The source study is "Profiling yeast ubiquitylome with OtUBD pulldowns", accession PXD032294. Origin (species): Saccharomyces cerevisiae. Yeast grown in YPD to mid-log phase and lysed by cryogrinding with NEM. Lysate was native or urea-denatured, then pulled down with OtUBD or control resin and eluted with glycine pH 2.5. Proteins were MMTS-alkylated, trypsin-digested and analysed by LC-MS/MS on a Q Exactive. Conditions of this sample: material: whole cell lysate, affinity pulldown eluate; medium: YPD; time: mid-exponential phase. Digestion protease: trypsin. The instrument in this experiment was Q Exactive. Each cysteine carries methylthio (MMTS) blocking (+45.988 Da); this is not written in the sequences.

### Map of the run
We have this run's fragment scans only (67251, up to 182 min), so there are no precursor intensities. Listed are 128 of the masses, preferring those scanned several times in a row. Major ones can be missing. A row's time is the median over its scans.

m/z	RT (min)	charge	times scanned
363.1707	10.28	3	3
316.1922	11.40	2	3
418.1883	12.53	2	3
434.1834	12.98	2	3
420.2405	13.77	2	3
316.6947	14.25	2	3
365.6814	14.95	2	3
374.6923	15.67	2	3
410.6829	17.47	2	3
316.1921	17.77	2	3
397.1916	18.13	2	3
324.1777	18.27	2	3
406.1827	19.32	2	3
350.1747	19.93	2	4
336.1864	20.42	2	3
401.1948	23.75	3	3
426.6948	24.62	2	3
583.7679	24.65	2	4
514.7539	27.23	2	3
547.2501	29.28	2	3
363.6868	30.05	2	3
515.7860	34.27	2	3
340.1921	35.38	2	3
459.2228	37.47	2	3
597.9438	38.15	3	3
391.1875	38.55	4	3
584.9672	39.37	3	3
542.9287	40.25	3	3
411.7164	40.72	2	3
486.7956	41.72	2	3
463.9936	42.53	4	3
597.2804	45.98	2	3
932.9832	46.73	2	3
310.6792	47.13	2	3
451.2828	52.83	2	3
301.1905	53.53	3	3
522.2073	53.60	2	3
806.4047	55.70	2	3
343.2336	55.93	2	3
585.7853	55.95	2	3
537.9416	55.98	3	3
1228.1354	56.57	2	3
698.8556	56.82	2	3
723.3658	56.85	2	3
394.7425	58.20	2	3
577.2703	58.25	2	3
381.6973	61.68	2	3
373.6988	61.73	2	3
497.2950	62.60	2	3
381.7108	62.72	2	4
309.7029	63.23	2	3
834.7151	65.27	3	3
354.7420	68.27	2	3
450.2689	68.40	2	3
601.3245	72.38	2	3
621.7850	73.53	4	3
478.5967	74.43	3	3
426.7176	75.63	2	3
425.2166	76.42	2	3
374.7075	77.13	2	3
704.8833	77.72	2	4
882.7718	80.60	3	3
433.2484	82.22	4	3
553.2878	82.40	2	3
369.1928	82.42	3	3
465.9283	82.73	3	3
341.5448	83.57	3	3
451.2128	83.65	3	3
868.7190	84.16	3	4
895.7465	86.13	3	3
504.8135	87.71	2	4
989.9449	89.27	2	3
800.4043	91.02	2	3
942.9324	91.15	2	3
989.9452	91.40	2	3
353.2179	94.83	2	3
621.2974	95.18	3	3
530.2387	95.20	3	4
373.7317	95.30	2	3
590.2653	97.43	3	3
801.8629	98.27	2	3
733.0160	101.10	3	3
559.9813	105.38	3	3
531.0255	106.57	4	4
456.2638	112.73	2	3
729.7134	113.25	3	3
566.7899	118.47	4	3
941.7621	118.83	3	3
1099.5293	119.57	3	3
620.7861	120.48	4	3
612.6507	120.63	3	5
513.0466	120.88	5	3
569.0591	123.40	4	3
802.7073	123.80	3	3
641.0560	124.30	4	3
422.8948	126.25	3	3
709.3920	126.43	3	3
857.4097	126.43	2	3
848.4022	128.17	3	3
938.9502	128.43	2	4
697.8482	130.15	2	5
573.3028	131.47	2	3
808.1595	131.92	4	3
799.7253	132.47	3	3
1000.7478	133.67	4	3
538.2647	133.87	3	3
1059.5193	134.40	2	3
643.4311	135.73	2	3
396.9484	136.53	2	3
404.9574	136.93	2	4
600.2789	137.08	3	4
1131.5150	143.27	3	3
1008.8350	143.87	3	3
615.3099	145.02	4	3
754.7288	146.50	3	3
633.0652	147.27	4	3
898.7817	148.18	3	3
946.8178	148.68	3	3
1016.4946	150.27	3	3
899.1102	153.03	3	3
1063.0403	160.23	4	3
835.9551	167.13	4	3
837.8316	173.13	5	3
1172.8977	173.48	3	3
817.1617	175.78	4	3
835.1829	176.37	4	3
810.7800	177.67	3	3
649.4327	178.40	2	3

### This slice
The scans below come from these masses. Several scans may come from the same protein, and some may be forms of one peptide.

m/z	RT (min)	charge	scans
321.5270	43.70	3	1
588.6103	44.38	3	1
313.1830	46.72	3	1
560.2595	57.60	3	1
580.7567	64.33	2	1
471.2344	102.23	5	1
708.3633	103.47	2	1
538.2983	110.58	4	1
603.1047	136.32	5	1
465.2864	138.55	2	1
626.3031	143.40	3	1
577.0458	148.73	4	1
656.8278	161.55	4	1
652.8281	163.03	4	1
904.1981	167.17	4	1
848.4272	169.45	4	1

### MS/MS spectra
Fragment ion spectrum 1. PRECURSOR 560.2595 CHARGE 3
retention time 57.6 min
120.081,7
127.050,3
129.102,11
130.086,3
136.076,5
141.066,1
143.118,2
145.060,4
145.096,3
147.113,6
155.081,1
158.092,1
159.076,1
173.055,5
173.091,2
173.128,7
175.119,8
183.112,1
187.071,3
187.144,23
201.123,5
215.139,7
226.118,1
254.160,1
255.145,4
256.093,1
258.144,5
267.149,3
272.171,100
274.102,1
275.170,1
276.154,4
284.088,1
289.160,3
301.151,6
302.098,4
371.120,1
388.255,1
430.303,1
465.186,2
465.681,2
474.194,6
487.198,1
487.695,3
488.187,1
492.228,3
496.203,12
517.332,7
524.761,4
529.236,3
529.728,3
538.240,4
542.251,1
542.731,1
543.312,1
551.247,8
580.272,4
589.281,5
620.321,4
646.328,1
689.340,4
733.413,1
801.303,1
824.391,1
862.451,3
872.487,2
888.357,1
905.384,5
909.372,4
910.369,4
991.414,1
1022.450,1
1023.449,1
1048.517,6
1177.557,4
Interpretation: N(deam)GESLEGEEIKSEEK
Estimated probability: 0.98
Fragment assignments:
129.10,y(1)-H2O
130.09,y(1)-NH3
145.06,a(2)
147.11,y(1)
173.06,b(2)
258.14,y(2)-H2O
274.10,a(3)
276.15,y(2)
284.09,b(3)-H2O
302.10,b(3)
371.12,b(4)-H2O
492.23,y(4)
524.76,y(9) 2+
580.27,y(10)-H2O 2+
589.28,y(10) 2+
620.32,y(5)
689.34,y(12) 2+
733.41,y(6)
862.45,y(7)
1048.52,y(9)
1177.56,y(10)

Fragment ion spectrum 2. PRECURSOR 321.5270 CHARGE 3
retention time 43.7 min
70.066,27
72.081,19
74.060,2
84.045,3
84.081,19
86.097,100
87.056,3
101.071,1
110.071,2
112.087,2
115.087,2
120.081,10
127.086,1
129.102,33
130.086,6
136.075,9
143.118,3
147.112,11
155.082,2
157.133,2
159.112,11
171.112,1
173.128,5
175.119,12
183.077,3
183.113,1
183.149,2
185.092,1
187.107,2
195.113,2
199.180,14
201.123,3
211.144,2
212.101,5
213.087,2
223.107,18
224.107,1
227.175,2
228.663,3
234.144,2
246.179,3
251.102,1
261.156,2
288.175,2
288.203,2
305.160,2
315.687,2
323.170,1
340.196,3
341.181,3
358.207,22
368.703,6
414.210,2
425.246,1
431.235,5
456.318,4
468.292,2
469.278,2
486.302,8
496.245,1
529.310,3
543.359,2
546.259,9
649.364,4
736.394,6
Interpretation: LLSYKPNK
Estimated probability: 0.99
Fragment assignments:
70.07,immonium P
74.06,y(1) 2+
84.08,immonium K-NH3
86.10,immonium L/I
87.06,immonium N
129.10,y(1)-H2O
130.09,y(1)-NH3
136.08,immonium Y
147.11,y(1)
173.13,internal LS-CO
183.11,internal LS-H2O
199.18,a(2)
201.12,internal LS
212.10,internal PN
223.11,internal SY-CO
227.18,b(2)
251.10,internal SY
261.16,y(2)
340.20,y(3)-H2O
341.18,y(3)-NH3
358.21,y(3)
368.70,y(6) 2+
425.25,y(7) 2+
468.29,y(4)-H2O
469.28,y(4)-NH3
486.30,y(4)
649.36,y(5)
736.39,y(6)

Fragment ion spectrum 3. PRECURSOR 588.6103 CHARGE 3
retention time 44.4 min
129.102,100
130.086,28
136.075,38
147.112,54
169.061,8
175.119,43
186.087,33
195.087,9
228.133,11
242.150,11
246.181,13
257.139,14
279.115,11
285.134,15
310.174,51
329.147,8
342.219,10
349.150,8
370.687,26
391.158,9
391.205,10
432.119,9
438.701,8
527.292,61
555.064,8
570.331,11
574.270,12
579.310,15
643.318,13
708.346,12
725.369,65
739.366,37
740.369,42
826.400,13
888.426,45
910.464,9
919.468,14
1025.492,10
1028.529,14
Interpretation: HFGHLM(ox)HYGNEHIR
Estimated probability: 0.90
Fragment assignments:
136.08,immonium Y
175.12,y(1)
257.14,a(2)
285.13,b(2)
438.70,b(7) 2+
643.32,y(10) 2+
708.35,y(6)-NH3
725.37,y(6)
888.43,y(7)
1025.49,y(8)

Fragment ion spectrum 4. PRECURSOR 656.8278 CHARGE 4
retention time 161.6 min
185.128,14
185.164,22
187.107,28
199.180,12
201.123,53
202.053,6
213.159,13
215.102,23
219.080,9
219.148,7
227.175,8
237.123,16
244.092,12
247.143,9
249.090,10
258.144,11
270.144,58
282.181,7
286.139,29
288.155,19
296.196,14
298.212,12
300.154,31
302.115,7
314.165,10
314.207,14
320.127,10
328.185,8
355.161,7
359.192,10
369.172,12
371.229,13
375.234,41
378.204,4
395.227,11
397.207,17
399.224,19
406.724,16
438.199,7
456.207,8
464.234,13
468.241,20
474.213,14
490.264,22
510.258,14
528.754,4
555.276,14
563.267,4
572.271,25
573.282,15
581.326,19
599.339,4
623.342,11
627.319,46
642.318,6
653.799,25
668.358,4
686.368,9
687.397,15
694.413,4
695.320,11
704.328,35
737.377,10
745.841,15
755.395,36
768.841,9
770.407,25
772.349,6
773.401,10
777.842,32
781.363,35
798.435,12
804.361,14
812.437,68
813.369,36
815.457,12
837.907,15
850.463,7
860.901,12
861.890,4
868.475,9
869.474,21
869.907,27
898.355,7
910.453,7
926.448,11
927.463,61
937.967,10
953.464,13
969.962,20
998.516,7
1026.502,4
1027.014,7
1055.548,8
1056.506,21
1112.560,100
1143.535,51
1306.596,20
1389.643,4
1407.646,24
Interpretation: SSLADVLSILAM(ox)TYSEN(deam)GKHDSLR
Estimated probability: 0.99
Fragment assignments:
185.13,internal LA
185.16,internal VL-CO
187.11,internal DV-CO
199.18,internal IL-CO
201.12,internal SL
213.16,internal VL
215.10,internal DV
219.08,internal AM(ox)
227.18,internal IL
237.12,y(4)-NH3 2+
249.09,internal M(ox)T
270.14,b(3)-H2O
286.14,internal ADV
288.16,b(3)
296.20,internal LSI-H2O
298.21,internal ILA
300.15,internal LAD
302.12,internal AM(ox)T-H2O
314.17,y(5) 2+
314.21,internal LSI
320.13,internal AM(ox)T
328.19,internal DVL
359.19,b(4)
375.23,y(3)
399.22,internal LADV
406.72,y(7) 2+
456.21,b(5)-H2O
464.23,y(8) 2+
474.21,b(5)
490.26,y(4)
528.75,y(9) 2+
555.28,b(6)-H2O
563.27,y(10)-H2O 2+
572.27,y(10) 2+
573.28,b(6)
627.32,y(5)
653.80,y(11) 2+
668.36,b(7)-H2O
686.37,b(7)
695.32,y(12)-H2O 2+
704.33,y(12) 2+
745.84,y(13)-CH4SO 2+
755.40,b(8)-H2O
768.84,y(13)-H2O 2+
773.40,b(8)
777.84,y(13) 2+
781.36,y(14)-CH4SO 2+
804.36,y(14)-H2O 2+
812.44,y(7)
813.37,y(14) 2+
837.91,y(15)-CH4SO 2+
860.90,y(15)-H2O 2+
868.48,b(9)-H2O
869.91,y(15) 2+
926.45,y(16) 2+
927.46,y(8)
937.97,y(17)-CH4SO 2+
969.96,y(17) 2+
1026.50,y(18) 2+
1056.51,y(9)
1143.54,y(10)
1306.60,y(11)
1389.64,y(12)-H2O
1407.65,y(12)

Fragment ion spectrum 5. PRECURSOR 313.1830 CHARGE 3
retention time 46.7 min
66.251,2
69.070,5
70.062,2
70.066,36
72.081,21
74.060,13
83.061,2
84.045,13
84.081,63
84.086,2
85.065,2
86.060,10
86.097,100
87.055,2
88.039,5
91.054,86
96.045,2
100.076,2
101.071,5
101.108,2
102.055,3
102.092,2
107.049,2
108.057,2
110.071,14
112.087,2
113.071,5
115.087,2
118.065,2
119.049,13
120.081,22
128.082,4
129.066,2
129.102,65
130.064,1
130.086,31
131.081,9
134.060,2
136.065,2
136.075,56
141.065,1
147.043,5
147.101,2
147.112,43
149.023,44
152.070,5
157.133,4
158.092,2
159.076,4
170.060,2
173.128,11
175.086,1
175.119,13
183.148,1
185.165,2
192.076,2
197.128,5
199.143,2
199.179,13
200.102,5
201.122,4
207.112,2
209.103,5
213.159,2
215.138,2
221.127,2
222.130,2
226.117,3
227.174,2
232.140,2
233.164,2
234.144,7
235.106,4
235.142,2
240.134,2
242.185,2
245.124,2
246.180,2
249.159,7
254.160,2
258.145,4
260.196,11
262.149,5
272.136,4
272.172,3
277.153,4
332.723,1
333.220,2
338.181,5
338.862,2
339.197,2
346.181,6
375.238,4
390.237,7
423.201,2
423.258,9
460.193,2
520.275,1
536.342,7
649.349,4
Interpretation: GTDKLYLK
Estimated probability: 0.99
Fragment assignments:
74.06,y(1) 2+
84.08,immonium K-NH3
86.10,immonium L/I
88.04,immonium D
101.11,immonium K
129.10,y(1)-H2O
130.09,y(1)-NH3
131.08,a(2)
136.08,immonium Y
141.07,b(2)-H2O
147.11,y(1)
159.08,b(2)
242.19,y(2)-H2O
258.15,b(5) 2+
260.20,y(2)
332.72,y(5) 2+
390.24,y(6) 2+
423.26,y(3)
520.28,internal DKLY
536.34,y(4)

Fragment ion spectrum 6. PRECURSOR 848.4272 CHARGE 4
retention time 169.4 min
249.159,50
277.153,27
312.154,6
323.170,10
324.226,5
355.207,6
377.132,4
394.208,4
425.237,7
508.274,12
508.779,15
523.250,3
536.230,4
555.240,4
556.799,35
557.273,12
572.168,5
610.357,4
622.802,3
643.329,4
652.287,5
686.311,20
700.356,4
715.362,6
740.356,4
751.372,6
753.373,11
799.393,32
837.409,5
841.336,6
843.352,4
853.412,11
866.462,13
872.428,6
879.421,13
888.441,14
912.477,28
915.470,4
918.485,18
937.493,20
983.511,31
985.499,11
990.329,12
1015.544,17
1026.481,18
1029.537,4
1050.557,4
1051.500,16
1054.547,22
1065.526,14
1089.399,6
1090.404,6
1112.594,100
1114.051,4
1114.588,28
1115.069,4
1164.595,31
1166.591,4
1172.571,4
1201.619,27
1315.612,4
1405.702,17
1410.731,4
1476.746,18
Interpretation: LYYDGKPVDLPPQAEEVAGFFAALLESDHAK
Estimated probability: 0.99
Fragment assignments:
249.16,a(2)
277.15,b(2)
312.15,internal PVD
323.17,internal PPQ
355.21,y(3)
394.21,internal PPQA
425.24,internal PVDL
523.25,internal PPQAE
555.24,b(4)
557.27,y(5)
622.80,b(11)-NH3 2+
652.29,internal PPQAEE
686.31,y(6)
740.36,b(6)
799.39,y(7)
837.41,b(7)
912.48,y(8)
983.51,y(9)
1051.50,b(9)
1054.55,y(10)
1065.53,y(20) 2+
1114.05,y(21) 2+
1164.60,b(10)
1201.62,y(11)
1405.70,y(13)
1476.75,y(14)

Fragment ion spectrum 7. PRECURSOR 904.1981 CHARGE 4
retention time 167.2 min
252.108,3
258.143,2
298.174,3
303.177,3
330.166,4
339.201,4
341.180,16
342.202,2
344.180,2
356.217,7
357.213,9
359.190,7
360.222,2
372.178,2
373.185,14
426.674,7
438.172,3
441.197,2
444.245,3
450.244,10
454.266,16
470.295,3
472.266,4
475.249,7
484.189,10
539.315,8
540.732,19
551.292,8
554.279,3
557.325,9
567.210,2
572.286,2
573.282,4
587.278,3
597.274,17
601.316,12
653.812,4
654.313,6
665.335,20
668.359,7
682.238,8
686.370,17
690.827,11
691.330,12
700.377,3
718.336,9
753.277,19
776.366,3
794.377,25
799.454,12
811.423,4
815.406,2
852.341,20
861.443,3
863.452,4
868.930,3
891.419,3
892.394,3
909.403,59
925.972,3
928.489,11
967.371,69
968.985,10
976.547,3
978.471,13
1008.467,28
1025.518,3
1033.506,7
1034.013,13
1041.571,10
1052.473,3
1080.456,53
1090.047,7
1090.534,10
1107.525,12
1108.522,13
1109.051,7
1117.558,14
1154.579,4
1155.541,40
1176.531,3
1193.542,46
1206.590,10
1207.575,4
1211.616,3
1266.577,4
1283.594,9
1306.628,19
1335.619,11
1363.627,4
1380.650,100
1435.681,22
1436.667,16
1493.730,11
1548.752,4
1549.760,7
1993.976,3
Interpretation: HNGEEDAVDLLLEIESIDKLPQFVDENTFQR
Estimated probability: 0.99
Fragment assignments:
252.11,b(2)
303.18,y(2)
330.17,internal IES
339.20,internal LPQ
342.20,internal DLL
356.22,internal LLE
357.21,internal IDK
372.18,internal EIE
373.19,internal PQF
426.67,b(8) 2+
438.17,b(4)
444.25,internal SIDK
450.24,y(3)
454.27,internal DKLP
470.30,internal IDKL
484.19,b(9) 2+
540.73,b(10) 2+
551.29,y(4)
567.21,b(5)
587.28,internal PQFVD
597.27,b(11) 2+
653.81,b(12) 2+
665.34,y(5)
682.24,b(6)
690.83,y(11) 2+
691.33,y(11) 2+ isotope
718.34,b(13) 2+
753.28,b(7)
776.37,y(6)-H2O
794.38,y(6)
811.42,y(13) 2+
852.34,b(8)
868.93,y(14) 2+
909.40,y(7)
967.37,b(9)
968.99,y(16) 2+
1008.47,y(8)
1033.51,y(17) 2+
1034.01,y(17) 2+ isotope
1080.46,b(10)
1090.05,y(18) 2+
1109.05,b(20)-NH3 2+
1117.56,b(20) 2+
1154.58,y(19) 2+
1155.54,y(9)
1193.54,b(11)
1266.58,y(10)-NH3
1283.59,y(10)
1306.63,b(12)
1363.63,y(11)-NH3
1380.65,y(11)
1435.68,b(13)
1493.73,y(12)
1548.75,b(14)

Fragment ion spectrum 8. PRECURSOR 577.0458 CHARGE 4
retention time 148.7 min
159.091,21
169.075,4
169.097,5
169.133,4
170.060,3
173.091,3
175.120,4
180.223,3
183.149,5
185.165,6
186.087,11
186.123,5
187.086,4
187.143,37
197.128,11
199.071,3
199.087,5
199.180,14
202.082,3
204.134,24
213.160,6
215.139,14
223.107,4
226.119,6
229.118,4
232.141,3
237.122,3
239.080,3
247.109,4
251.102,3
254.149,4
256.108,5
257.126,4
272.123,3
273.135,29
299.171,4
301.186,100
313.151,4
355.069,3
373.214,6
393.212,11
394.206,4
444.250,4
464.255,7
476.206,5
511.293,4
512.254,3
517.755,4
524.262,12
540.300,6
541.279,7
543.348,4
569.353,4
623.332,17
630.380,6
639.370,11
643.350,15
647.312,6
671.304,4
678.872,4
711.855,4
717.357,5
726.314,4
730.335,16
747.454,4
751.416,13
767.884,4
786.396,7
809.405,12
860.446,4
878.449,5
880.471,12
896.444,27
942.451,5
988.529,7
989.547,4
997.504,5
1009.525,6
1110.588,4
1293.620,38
Interpretation: NWLTANALKPYHSWVYWR
Estimated probability: 0.90
Fragment assignments:
159.09,immonium W
175.12,y(1)
257.13,internal ANA
273.14,a(2)
299.17,internal NAL
524.26,y(3)
623.33,y(4)
647.31,y(9) 2+
809.41,y(5)
860.45,y(13) 2+
896.44,y(6)
1293.62,y(9)

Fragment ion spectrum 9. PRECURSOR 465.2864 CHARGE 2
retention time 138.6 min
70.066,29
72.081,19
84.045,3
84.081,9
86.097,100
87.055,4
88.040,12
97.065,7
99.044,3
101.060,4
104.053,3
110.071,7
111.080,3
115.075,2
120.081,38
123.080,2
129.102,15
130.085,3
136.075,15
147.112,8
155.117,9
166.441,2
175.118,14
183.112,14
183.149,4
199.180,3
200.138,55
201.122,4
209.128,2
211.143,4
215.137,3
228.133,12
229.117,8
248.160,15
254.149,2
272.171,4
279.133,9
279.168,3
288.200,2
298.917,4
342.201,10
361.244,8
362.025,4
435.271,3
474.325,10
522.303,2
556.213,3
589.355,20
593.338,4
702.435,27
Interpretation: NLIDLLTK
Estimated probability: 0.75
Fragment assignments:
84.08,immonium K-NH3
86.10,immonium L/I
87.06,a(1)
88.04,immonium D
129.10,y(1)-H2O
130.09,y(1)-NH3
147.11,y(1)
200.14,a(2)
201.12,internal ID-CO
215.14,internal LT
228.13,b(2)
229.12,internal ID
248.16,y(2)
342.20,internal LID
361.24,y(3)
474.33,y(4)
589.36,y(5)
702.44,y(6)

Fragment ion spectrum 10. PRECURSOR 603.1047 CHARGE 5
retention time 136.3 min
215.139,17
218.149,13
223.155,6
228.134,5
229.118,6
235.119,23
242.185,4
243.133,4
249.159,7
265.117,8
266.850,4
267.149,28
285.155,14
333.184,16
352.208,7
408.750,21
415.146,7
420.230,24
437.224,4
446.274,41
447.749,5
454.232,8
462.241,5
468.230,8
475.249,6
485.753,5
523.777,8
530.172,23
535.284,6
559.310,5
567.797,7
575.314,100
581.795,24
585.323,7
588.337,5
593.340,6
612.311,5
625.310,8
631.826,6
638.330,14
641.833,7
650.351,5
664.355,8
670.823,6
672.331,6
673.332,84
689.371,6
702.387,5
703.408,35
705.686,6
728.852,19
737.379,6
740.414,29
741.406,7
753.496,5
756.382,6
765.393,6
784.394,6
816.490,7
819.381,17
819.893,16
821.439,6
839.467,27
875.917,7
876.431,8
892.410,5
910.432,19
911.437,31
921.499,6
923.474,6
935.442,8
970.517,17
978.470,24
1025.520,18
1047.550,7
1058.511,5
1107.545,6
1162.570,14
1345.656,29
Interpretation: VGGLPHYTIWHIYEPSDDDLKEIASR
Estimated probability: 0.90
Fragment assignments:
228.13,internal GGL
333.18,y(3)
352.21,y(6) 2+
408.75,y(7) 2+
415.15,internal PSDD
446.27,y(4)
523.78,y(9) 2+
530.17,internal PSDDD
575.31,y(5)
612.31,internal PHYTI
673.33,y(12) 2+
703.41,y(6)
728.85,y(13)-H2O 2+
816.49,y(7)
819.38,y(14) 2+
935.44,y(16)-H2O 2+
1345.66,y(12)

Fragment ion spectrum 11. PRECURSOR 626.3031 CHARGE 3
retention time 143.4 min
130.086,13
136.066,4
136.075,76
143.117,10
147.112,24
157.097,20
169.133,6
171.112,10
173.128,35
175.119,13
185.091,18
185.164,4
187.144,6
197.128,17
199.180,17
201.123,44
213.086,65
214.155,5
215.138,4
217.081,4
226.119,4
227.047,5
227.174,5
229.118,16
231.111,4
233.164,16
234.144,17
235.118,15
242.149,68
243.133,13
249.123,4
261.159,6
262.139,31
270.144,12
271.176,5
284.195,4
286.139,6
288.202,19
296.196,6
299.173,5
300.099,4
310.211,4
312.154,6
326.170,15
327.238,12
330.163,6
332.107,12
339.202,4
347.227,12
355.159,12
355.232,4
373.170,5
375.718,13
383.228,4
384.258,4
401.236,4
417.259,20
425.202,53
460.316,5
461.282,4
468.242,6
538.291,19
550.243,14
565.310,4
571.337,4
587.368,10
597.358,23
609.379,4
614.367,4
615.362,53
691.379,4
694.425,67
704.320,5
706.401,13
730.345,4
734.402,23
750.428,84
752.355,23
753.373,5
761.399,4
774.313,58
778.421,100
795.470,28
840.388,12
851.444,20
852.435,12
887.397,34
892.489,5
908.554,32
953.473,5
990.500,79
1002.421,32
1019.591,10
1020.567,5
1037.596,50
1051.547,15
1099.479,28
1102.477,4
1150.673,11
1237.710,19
Interpretation: FLRPTYPDLCSIYDK
Estimated probability: 0.99
Fragment assignments:
130.09,y(1)-NH3
136.08,immonium Y
147.11,y(1)
233.16,a(2)
261.16,b(2)
262.14,y(2)
326.17,internal PDL
417.26,b(3)
425.20,y(3)
550.24,y(9) 2+
587.37,a(5)
615.36,b(5)
750.43,a(6)
761.40,b(6)-NH3
774.31,y(6)
778.42,b(6)
887.40,y(7)
990.50,b(8)
1002.42,y(8)
1099.48,y(9)

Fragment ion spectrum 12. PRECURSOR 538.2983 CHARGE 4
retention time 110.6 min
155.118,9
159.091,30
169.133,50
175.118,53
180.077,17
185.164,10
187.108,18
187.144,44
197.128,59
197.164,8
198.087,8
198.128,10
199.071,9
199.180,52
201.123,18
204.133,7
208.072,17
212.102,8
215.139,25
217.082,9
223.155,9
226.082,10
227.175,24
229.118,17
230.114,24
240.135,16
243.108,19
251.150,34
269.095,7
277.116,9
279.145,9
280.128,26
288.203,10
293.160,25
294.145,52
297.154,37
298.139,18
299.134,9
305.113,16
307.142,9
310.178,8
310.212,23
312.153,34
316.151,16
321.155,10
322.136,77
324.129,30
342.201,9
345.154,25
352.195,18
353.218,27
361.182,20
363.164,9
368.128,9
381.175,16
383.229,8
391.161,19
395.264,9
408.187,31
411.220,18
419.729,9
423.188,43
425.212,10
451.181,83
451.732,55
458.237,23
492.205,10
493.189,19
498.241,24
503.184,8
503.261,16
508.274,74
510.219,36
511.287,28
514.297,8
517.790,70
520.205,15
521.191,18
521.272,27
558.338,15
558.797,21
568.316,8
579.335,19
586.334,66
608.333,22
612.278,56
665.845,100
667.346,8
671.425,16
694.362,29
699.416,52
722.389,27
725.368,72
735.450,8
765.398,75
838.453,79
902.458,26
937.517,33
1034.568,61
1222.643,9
Interpretation: KITGWITQSTPVLLNHGER
Estimated probability: 0.99
Fragment assignments:
159.09,immonium W
175.12,y(1)
310.21,internal PVL
324.13,internal HGE
345.15,internal TGW
361.18,y(3)
383.23,b(4)-NH3
411.22,y(7)-NH3 2+
419.73,y(7) 2+
458.24,internal ITGW
498.24,y(4)
508.27,b(9) 2+
517.79,y(9) 2+
558.34,a(5)
558.80,b(10) 2+
568.32,y(10) 2+
586.33,b(5)
612.28,y(5)
667.35,y(12)-NH3 2+
671.43,a(6)
699.42,b(6)
725.37,y(6)
838.45,y(7)
937.52,y(8)
1034.57,y(9)
1222.64,y(11)

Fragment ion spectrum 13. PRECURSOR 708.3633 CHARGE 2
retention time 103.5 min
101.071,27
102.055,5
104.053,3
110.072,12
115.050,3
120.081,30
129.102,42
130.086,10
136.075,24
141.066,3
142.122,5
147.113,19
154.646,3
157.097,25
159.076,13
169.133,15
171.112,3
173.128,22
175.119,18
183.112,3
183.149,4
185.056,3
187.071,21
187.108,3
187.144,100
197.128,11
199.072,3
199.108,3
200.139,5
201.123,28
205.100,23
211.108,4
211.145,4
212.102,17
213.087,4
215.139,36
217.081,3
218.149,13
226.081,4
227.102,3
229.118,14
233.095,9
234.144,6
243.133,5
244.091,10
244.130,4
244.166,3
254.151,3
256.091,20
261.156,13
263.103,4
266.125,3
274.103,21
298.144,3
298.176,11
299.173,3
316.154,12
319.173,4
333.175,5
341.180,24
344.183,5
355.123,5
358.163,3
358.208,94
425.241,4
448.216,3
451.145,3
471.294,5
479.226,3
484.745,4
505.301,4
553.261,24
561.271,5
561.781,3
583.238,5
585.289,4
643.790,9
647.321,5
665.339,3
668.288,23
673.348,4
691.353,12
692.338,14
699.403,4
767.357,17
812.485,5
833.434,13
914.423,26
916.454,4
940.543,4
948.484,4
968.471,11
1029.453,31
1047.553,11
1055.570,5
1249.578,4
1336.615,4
Interpretation: TMQDQLDLIPNK
Estimated probability: 0.99
Fragment assignments:
101.07,immonium Q
104.05,immonium M
129.10,y(1)-H2O
130.09,y(1)-NH3
147.11,y(1)
205.10,a(2)
233.10,b(2)
244.13,y(2)-NH3
261.16,y(2)
341.18,y(3)-NH3
358.21,y(3)
471.29,y(4)
699.40,y(6)
812.49,y(7)
940.54,y(8)
1055.57,y(9)
Probably mixed in: ADSLDFVDGYDAK/2 at m/z 708.32, with b(2) 187.07, y(2) 218.15, b(3) 274.10, y(3) 333.18, y(5) 553.26, y(6) 668.29, y(7) 767.36, y(8) 914.42, y(9) 1029.45

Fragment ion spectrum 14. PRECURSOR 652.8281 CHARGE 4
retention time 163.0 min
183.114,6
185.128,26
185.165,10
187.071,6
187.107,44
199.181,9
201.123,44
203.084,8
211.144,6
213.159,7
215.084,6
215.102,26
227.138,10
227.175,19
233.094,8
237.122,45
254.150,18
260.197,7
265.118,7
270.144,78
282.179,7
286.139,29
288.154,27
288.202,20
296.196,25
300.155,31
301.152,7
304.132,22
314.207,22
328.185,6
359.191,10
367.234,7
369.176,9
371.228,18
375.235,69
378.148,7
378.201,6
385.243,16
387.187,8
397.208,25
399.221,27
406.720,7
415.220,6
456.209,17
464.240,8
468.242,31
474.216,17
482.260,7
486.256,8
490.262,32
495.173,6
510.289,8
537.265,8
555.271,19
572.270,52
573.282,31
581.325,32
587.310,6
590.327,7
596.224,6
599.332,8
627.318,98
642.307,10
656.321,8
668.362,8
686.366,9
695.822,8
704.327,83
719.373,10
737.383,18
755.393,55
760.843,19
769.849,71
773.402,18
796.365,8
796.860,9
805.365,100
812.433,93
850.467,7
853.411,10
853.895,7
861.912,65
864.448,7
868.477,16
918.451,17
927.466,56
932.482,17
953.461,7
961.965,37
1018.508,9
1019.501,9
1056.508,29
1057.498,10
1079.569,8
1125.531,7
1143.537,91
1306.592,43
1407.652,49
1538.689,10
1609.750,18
Against scan 4, the neutral mass is about 16.00 Da lighter. The peaks in common include that scan's y(8), y(8) 2+, y(9), y(10), y(10) 2+, y(11), y(12) and y(12) 2+. Shifted by that mass, divided by the ion's charge: scan 4's y(13) 2+ to 769.85, y(14) 2+ to 805.37, y(15) 2+ to 861.91, y(16) 2+ to 918.45, y(17) 2+ to 961.97.
Interpretation: SSLADVLSILAMTYSEN(deam)GKHDSLR
Estimated probability: 0.99
Fragment assignments:
183.11,internal SL-H2O
185.13,internal LA
185.17,internal VL-CO
187.07,internal AD
187.11,internal DV-CO
199.18,internal IL-CO
201.12,internal SL
203.08,internal AM
213.16,internal VL
215.08,internal MT-H2O
215.10,internal DV
227.18,internal IL
233.09,internal MT
237.12,y(4)-NH3 2+
265.12,internal TY
270.14,b(3)-H2O
286.14,internal ADV
288.15,b(3)
288.20,y(2)
296.20,internal LSI-H2O
300.16,internal LAD
301.15,internal N(deam)GK
304.13,internal AMT
314.21,internal LSI
328.19,internal DVL
359.19,b(4)
375.24,y(3)
385.24,internal SILA
387.19,internal SLAD
399.22,internal LADV
406.72,y(7) 2+
415.22,internal DVLS
456.21,b(5)-H2O
464.24,y(8) 2+
474.22,b(5)
490.26,y(4)
495.17,internal YSEN(deam)
555.27,b(6)-H2O
572.27,y(10) 2+
573.28,b(6)
627.32,y(5)
668.36,b(7)-H2O
686.37,b(7)
695.82,y(12)-NH3 2+
704.33,y(12) 2+
755.39,b(8)-H2O
760.84,y(13)-H2O 2+
769.85,y(13) 2+
773.40,b(8)
796.37,y(14)-H2O 2+
796.86,y(14)-NH3 2+
805.37,y(14) 2+
812.43,y(7)
861.91,y(15) 2+
868.48,b(9)-H2O
918.45,y(16) 2+
927.47,y(8)
953.46,y(17)-NH3 2+
961.97,y(17) 2+
1018.51,y(18) 2+
1056.51,y(9)
1125.53,y(10)-H2O
1143.54,y(10)
1306.59,y(11)
1407.65,y(12)
1538.69,y(13)
1609.75,y(14)

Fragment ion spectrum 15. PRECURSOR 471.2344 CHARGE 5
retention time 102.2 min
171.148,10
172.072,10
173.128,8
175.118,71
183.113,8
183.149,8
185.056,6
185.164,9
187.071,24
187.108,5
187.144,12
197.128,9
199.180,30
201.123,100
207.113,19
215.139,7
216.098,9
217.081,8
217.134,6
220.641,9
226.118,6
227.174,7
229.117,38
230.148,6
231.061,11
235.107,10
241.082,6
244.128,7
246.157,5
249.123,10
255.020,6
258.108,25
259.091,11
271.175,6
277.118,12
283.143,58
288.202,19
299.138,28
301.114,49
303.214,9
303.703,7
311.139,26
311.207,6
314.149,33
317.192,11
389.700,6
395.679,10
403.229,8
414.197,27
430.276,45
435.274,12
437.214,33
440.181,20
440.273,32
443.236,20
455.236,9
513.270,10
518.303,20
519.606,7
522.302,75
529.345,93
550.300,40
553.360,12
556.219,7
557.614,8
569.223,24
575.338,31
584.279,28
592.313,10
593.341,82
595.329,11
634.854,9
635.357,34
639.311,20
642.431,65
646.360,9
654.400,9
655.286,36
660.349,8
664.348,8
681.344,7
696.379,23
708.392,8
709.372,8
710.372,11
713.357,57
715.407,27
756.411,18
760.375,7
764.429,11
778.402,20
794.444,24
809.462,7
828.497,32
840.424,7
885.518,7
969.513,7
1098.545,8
Interpretation: YFEEIDDLTKEDEATIHKR
Estimated probability: 0.99
Fragment assignments:
175.12,y(1)
220.64,y(3) 2+
283.14,a(2)
303.21,y(2)
311.14,b(2)
440.18,b(3)
440.27,y(3)
443.24,y(11) 3+
553.36,y(4)
557.61,y(14) 3+
569.22,b(4)
654.40,y(5)
664.35,y(11) 2+
681.34,y(17) 3+
778.40,y(13) 2+
969.51,y(8)
1098.55,y(9)

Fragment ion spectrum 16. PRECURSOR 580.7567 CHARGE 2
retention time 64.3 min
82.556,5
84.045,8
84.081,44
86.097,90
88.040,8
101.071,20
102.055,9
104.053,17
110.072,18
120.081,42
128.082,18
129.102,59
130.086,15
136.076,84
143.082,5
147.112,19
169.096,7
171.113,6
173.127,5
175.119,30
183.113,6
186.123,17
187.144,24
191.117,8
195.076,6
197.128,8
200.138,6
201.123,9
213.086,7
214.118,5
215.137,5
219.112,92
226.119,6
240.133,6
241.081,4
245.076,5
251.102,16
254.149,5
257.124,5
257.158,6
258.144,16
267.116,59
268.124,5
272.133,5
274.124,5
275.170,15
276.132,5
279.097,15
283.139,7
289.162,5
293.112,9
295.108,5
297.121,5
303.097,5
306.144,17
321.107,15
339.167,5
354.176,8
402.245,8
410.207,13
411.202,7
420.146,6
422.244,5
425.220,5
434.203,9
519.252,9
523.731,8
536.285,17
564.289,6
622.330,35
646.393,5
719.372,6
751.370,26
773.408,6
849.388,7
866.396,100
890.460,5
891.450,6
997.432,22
Interpretation: YMDEGYINR
Estimated probability: 0.99
Fragment assignments:
84.05,immonium E-H2O
86.10,immonium L/I
88.04,immonium D
102.06,immonium E
104.05,immonium M
136.08,immonium Y
175.12,y(1)
267.12,a(2)
272.13,y(2)-NH3
289.16,y(2)
295.11,b(2)
402.25,y(3)
622.33,y(5)
751.37,y(6)
866.40,y(7)
997.43,y(8)

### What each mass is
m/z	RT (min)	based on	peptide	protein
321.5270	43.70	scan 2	LLSYKPNK	PBP2
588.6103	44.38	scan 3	HFGHLM(ox)HYGNEHIR	RPN1
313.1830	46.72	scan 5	GTDKLYLK	VAN1
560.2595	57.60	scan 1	N(deam)GESLEGEEIKSEEK	RPN1
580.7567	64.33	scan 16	YMDEGYINR	VAN1
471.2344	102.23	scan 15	YFEEIDDLTKEDEATIHKR	TOP1
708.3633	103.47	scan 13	TMQDQLDLIPNK	TOP1
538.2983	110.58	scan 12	KITGWITQSTPVLLNHGER	RPN1
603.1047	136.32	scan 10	VGGLPHYTIWHIYEPSDDDLKEIASR	VAN1
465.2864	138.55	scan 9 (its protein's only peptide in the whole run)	NLIDLLTK (uncertain)	SWR1, if the peptide is right (rests on one peptide)
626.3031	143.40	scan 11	FLRPTYPDLCSIYDK	RPN1
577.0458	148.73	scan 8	NWLTANALKPYHSWVYWR	VAN1
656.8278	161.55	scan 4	SSLADVLSILAM(ox)TYSEN(deam)GKHDSLR	RPN1
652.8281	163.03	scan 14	SSLADVLSILAMTYSEN(deam)GKHDSLR	RPN1
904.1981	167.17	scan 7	HNGEEDAVDLLLEIESIDKLPQFVDENTFQR	RPN1
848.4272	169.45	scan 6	LYYDGKPVDLPPQAEEVAGFFAALLESDHAK	TOP1

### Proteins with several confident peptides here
- Scans 1, 3, 4, 7, 11, 12 and 14: 6 peptides of 26S proteasome regulatory subunit RPN1 (RPN1, P38764). These scans cover residues 91-105, 113-136, 214-244, 692-706, 760-773 and 944-962 of its 993 residues.
- Scans 5, 8, 10 and 16: 4 peptides of Mannan polymerase I complex VAN1 subunit (VAN1, P23642). These scans cover residues 271-287, 343-360 and 501-526 of its 535 residues.
- Scans 6, 13 and 15: 3 peptides of DNA topoisomerase 1 (TOP1, P04786). These scans cover residues 168-198, 524-535 and 605-623 of its 769 residues.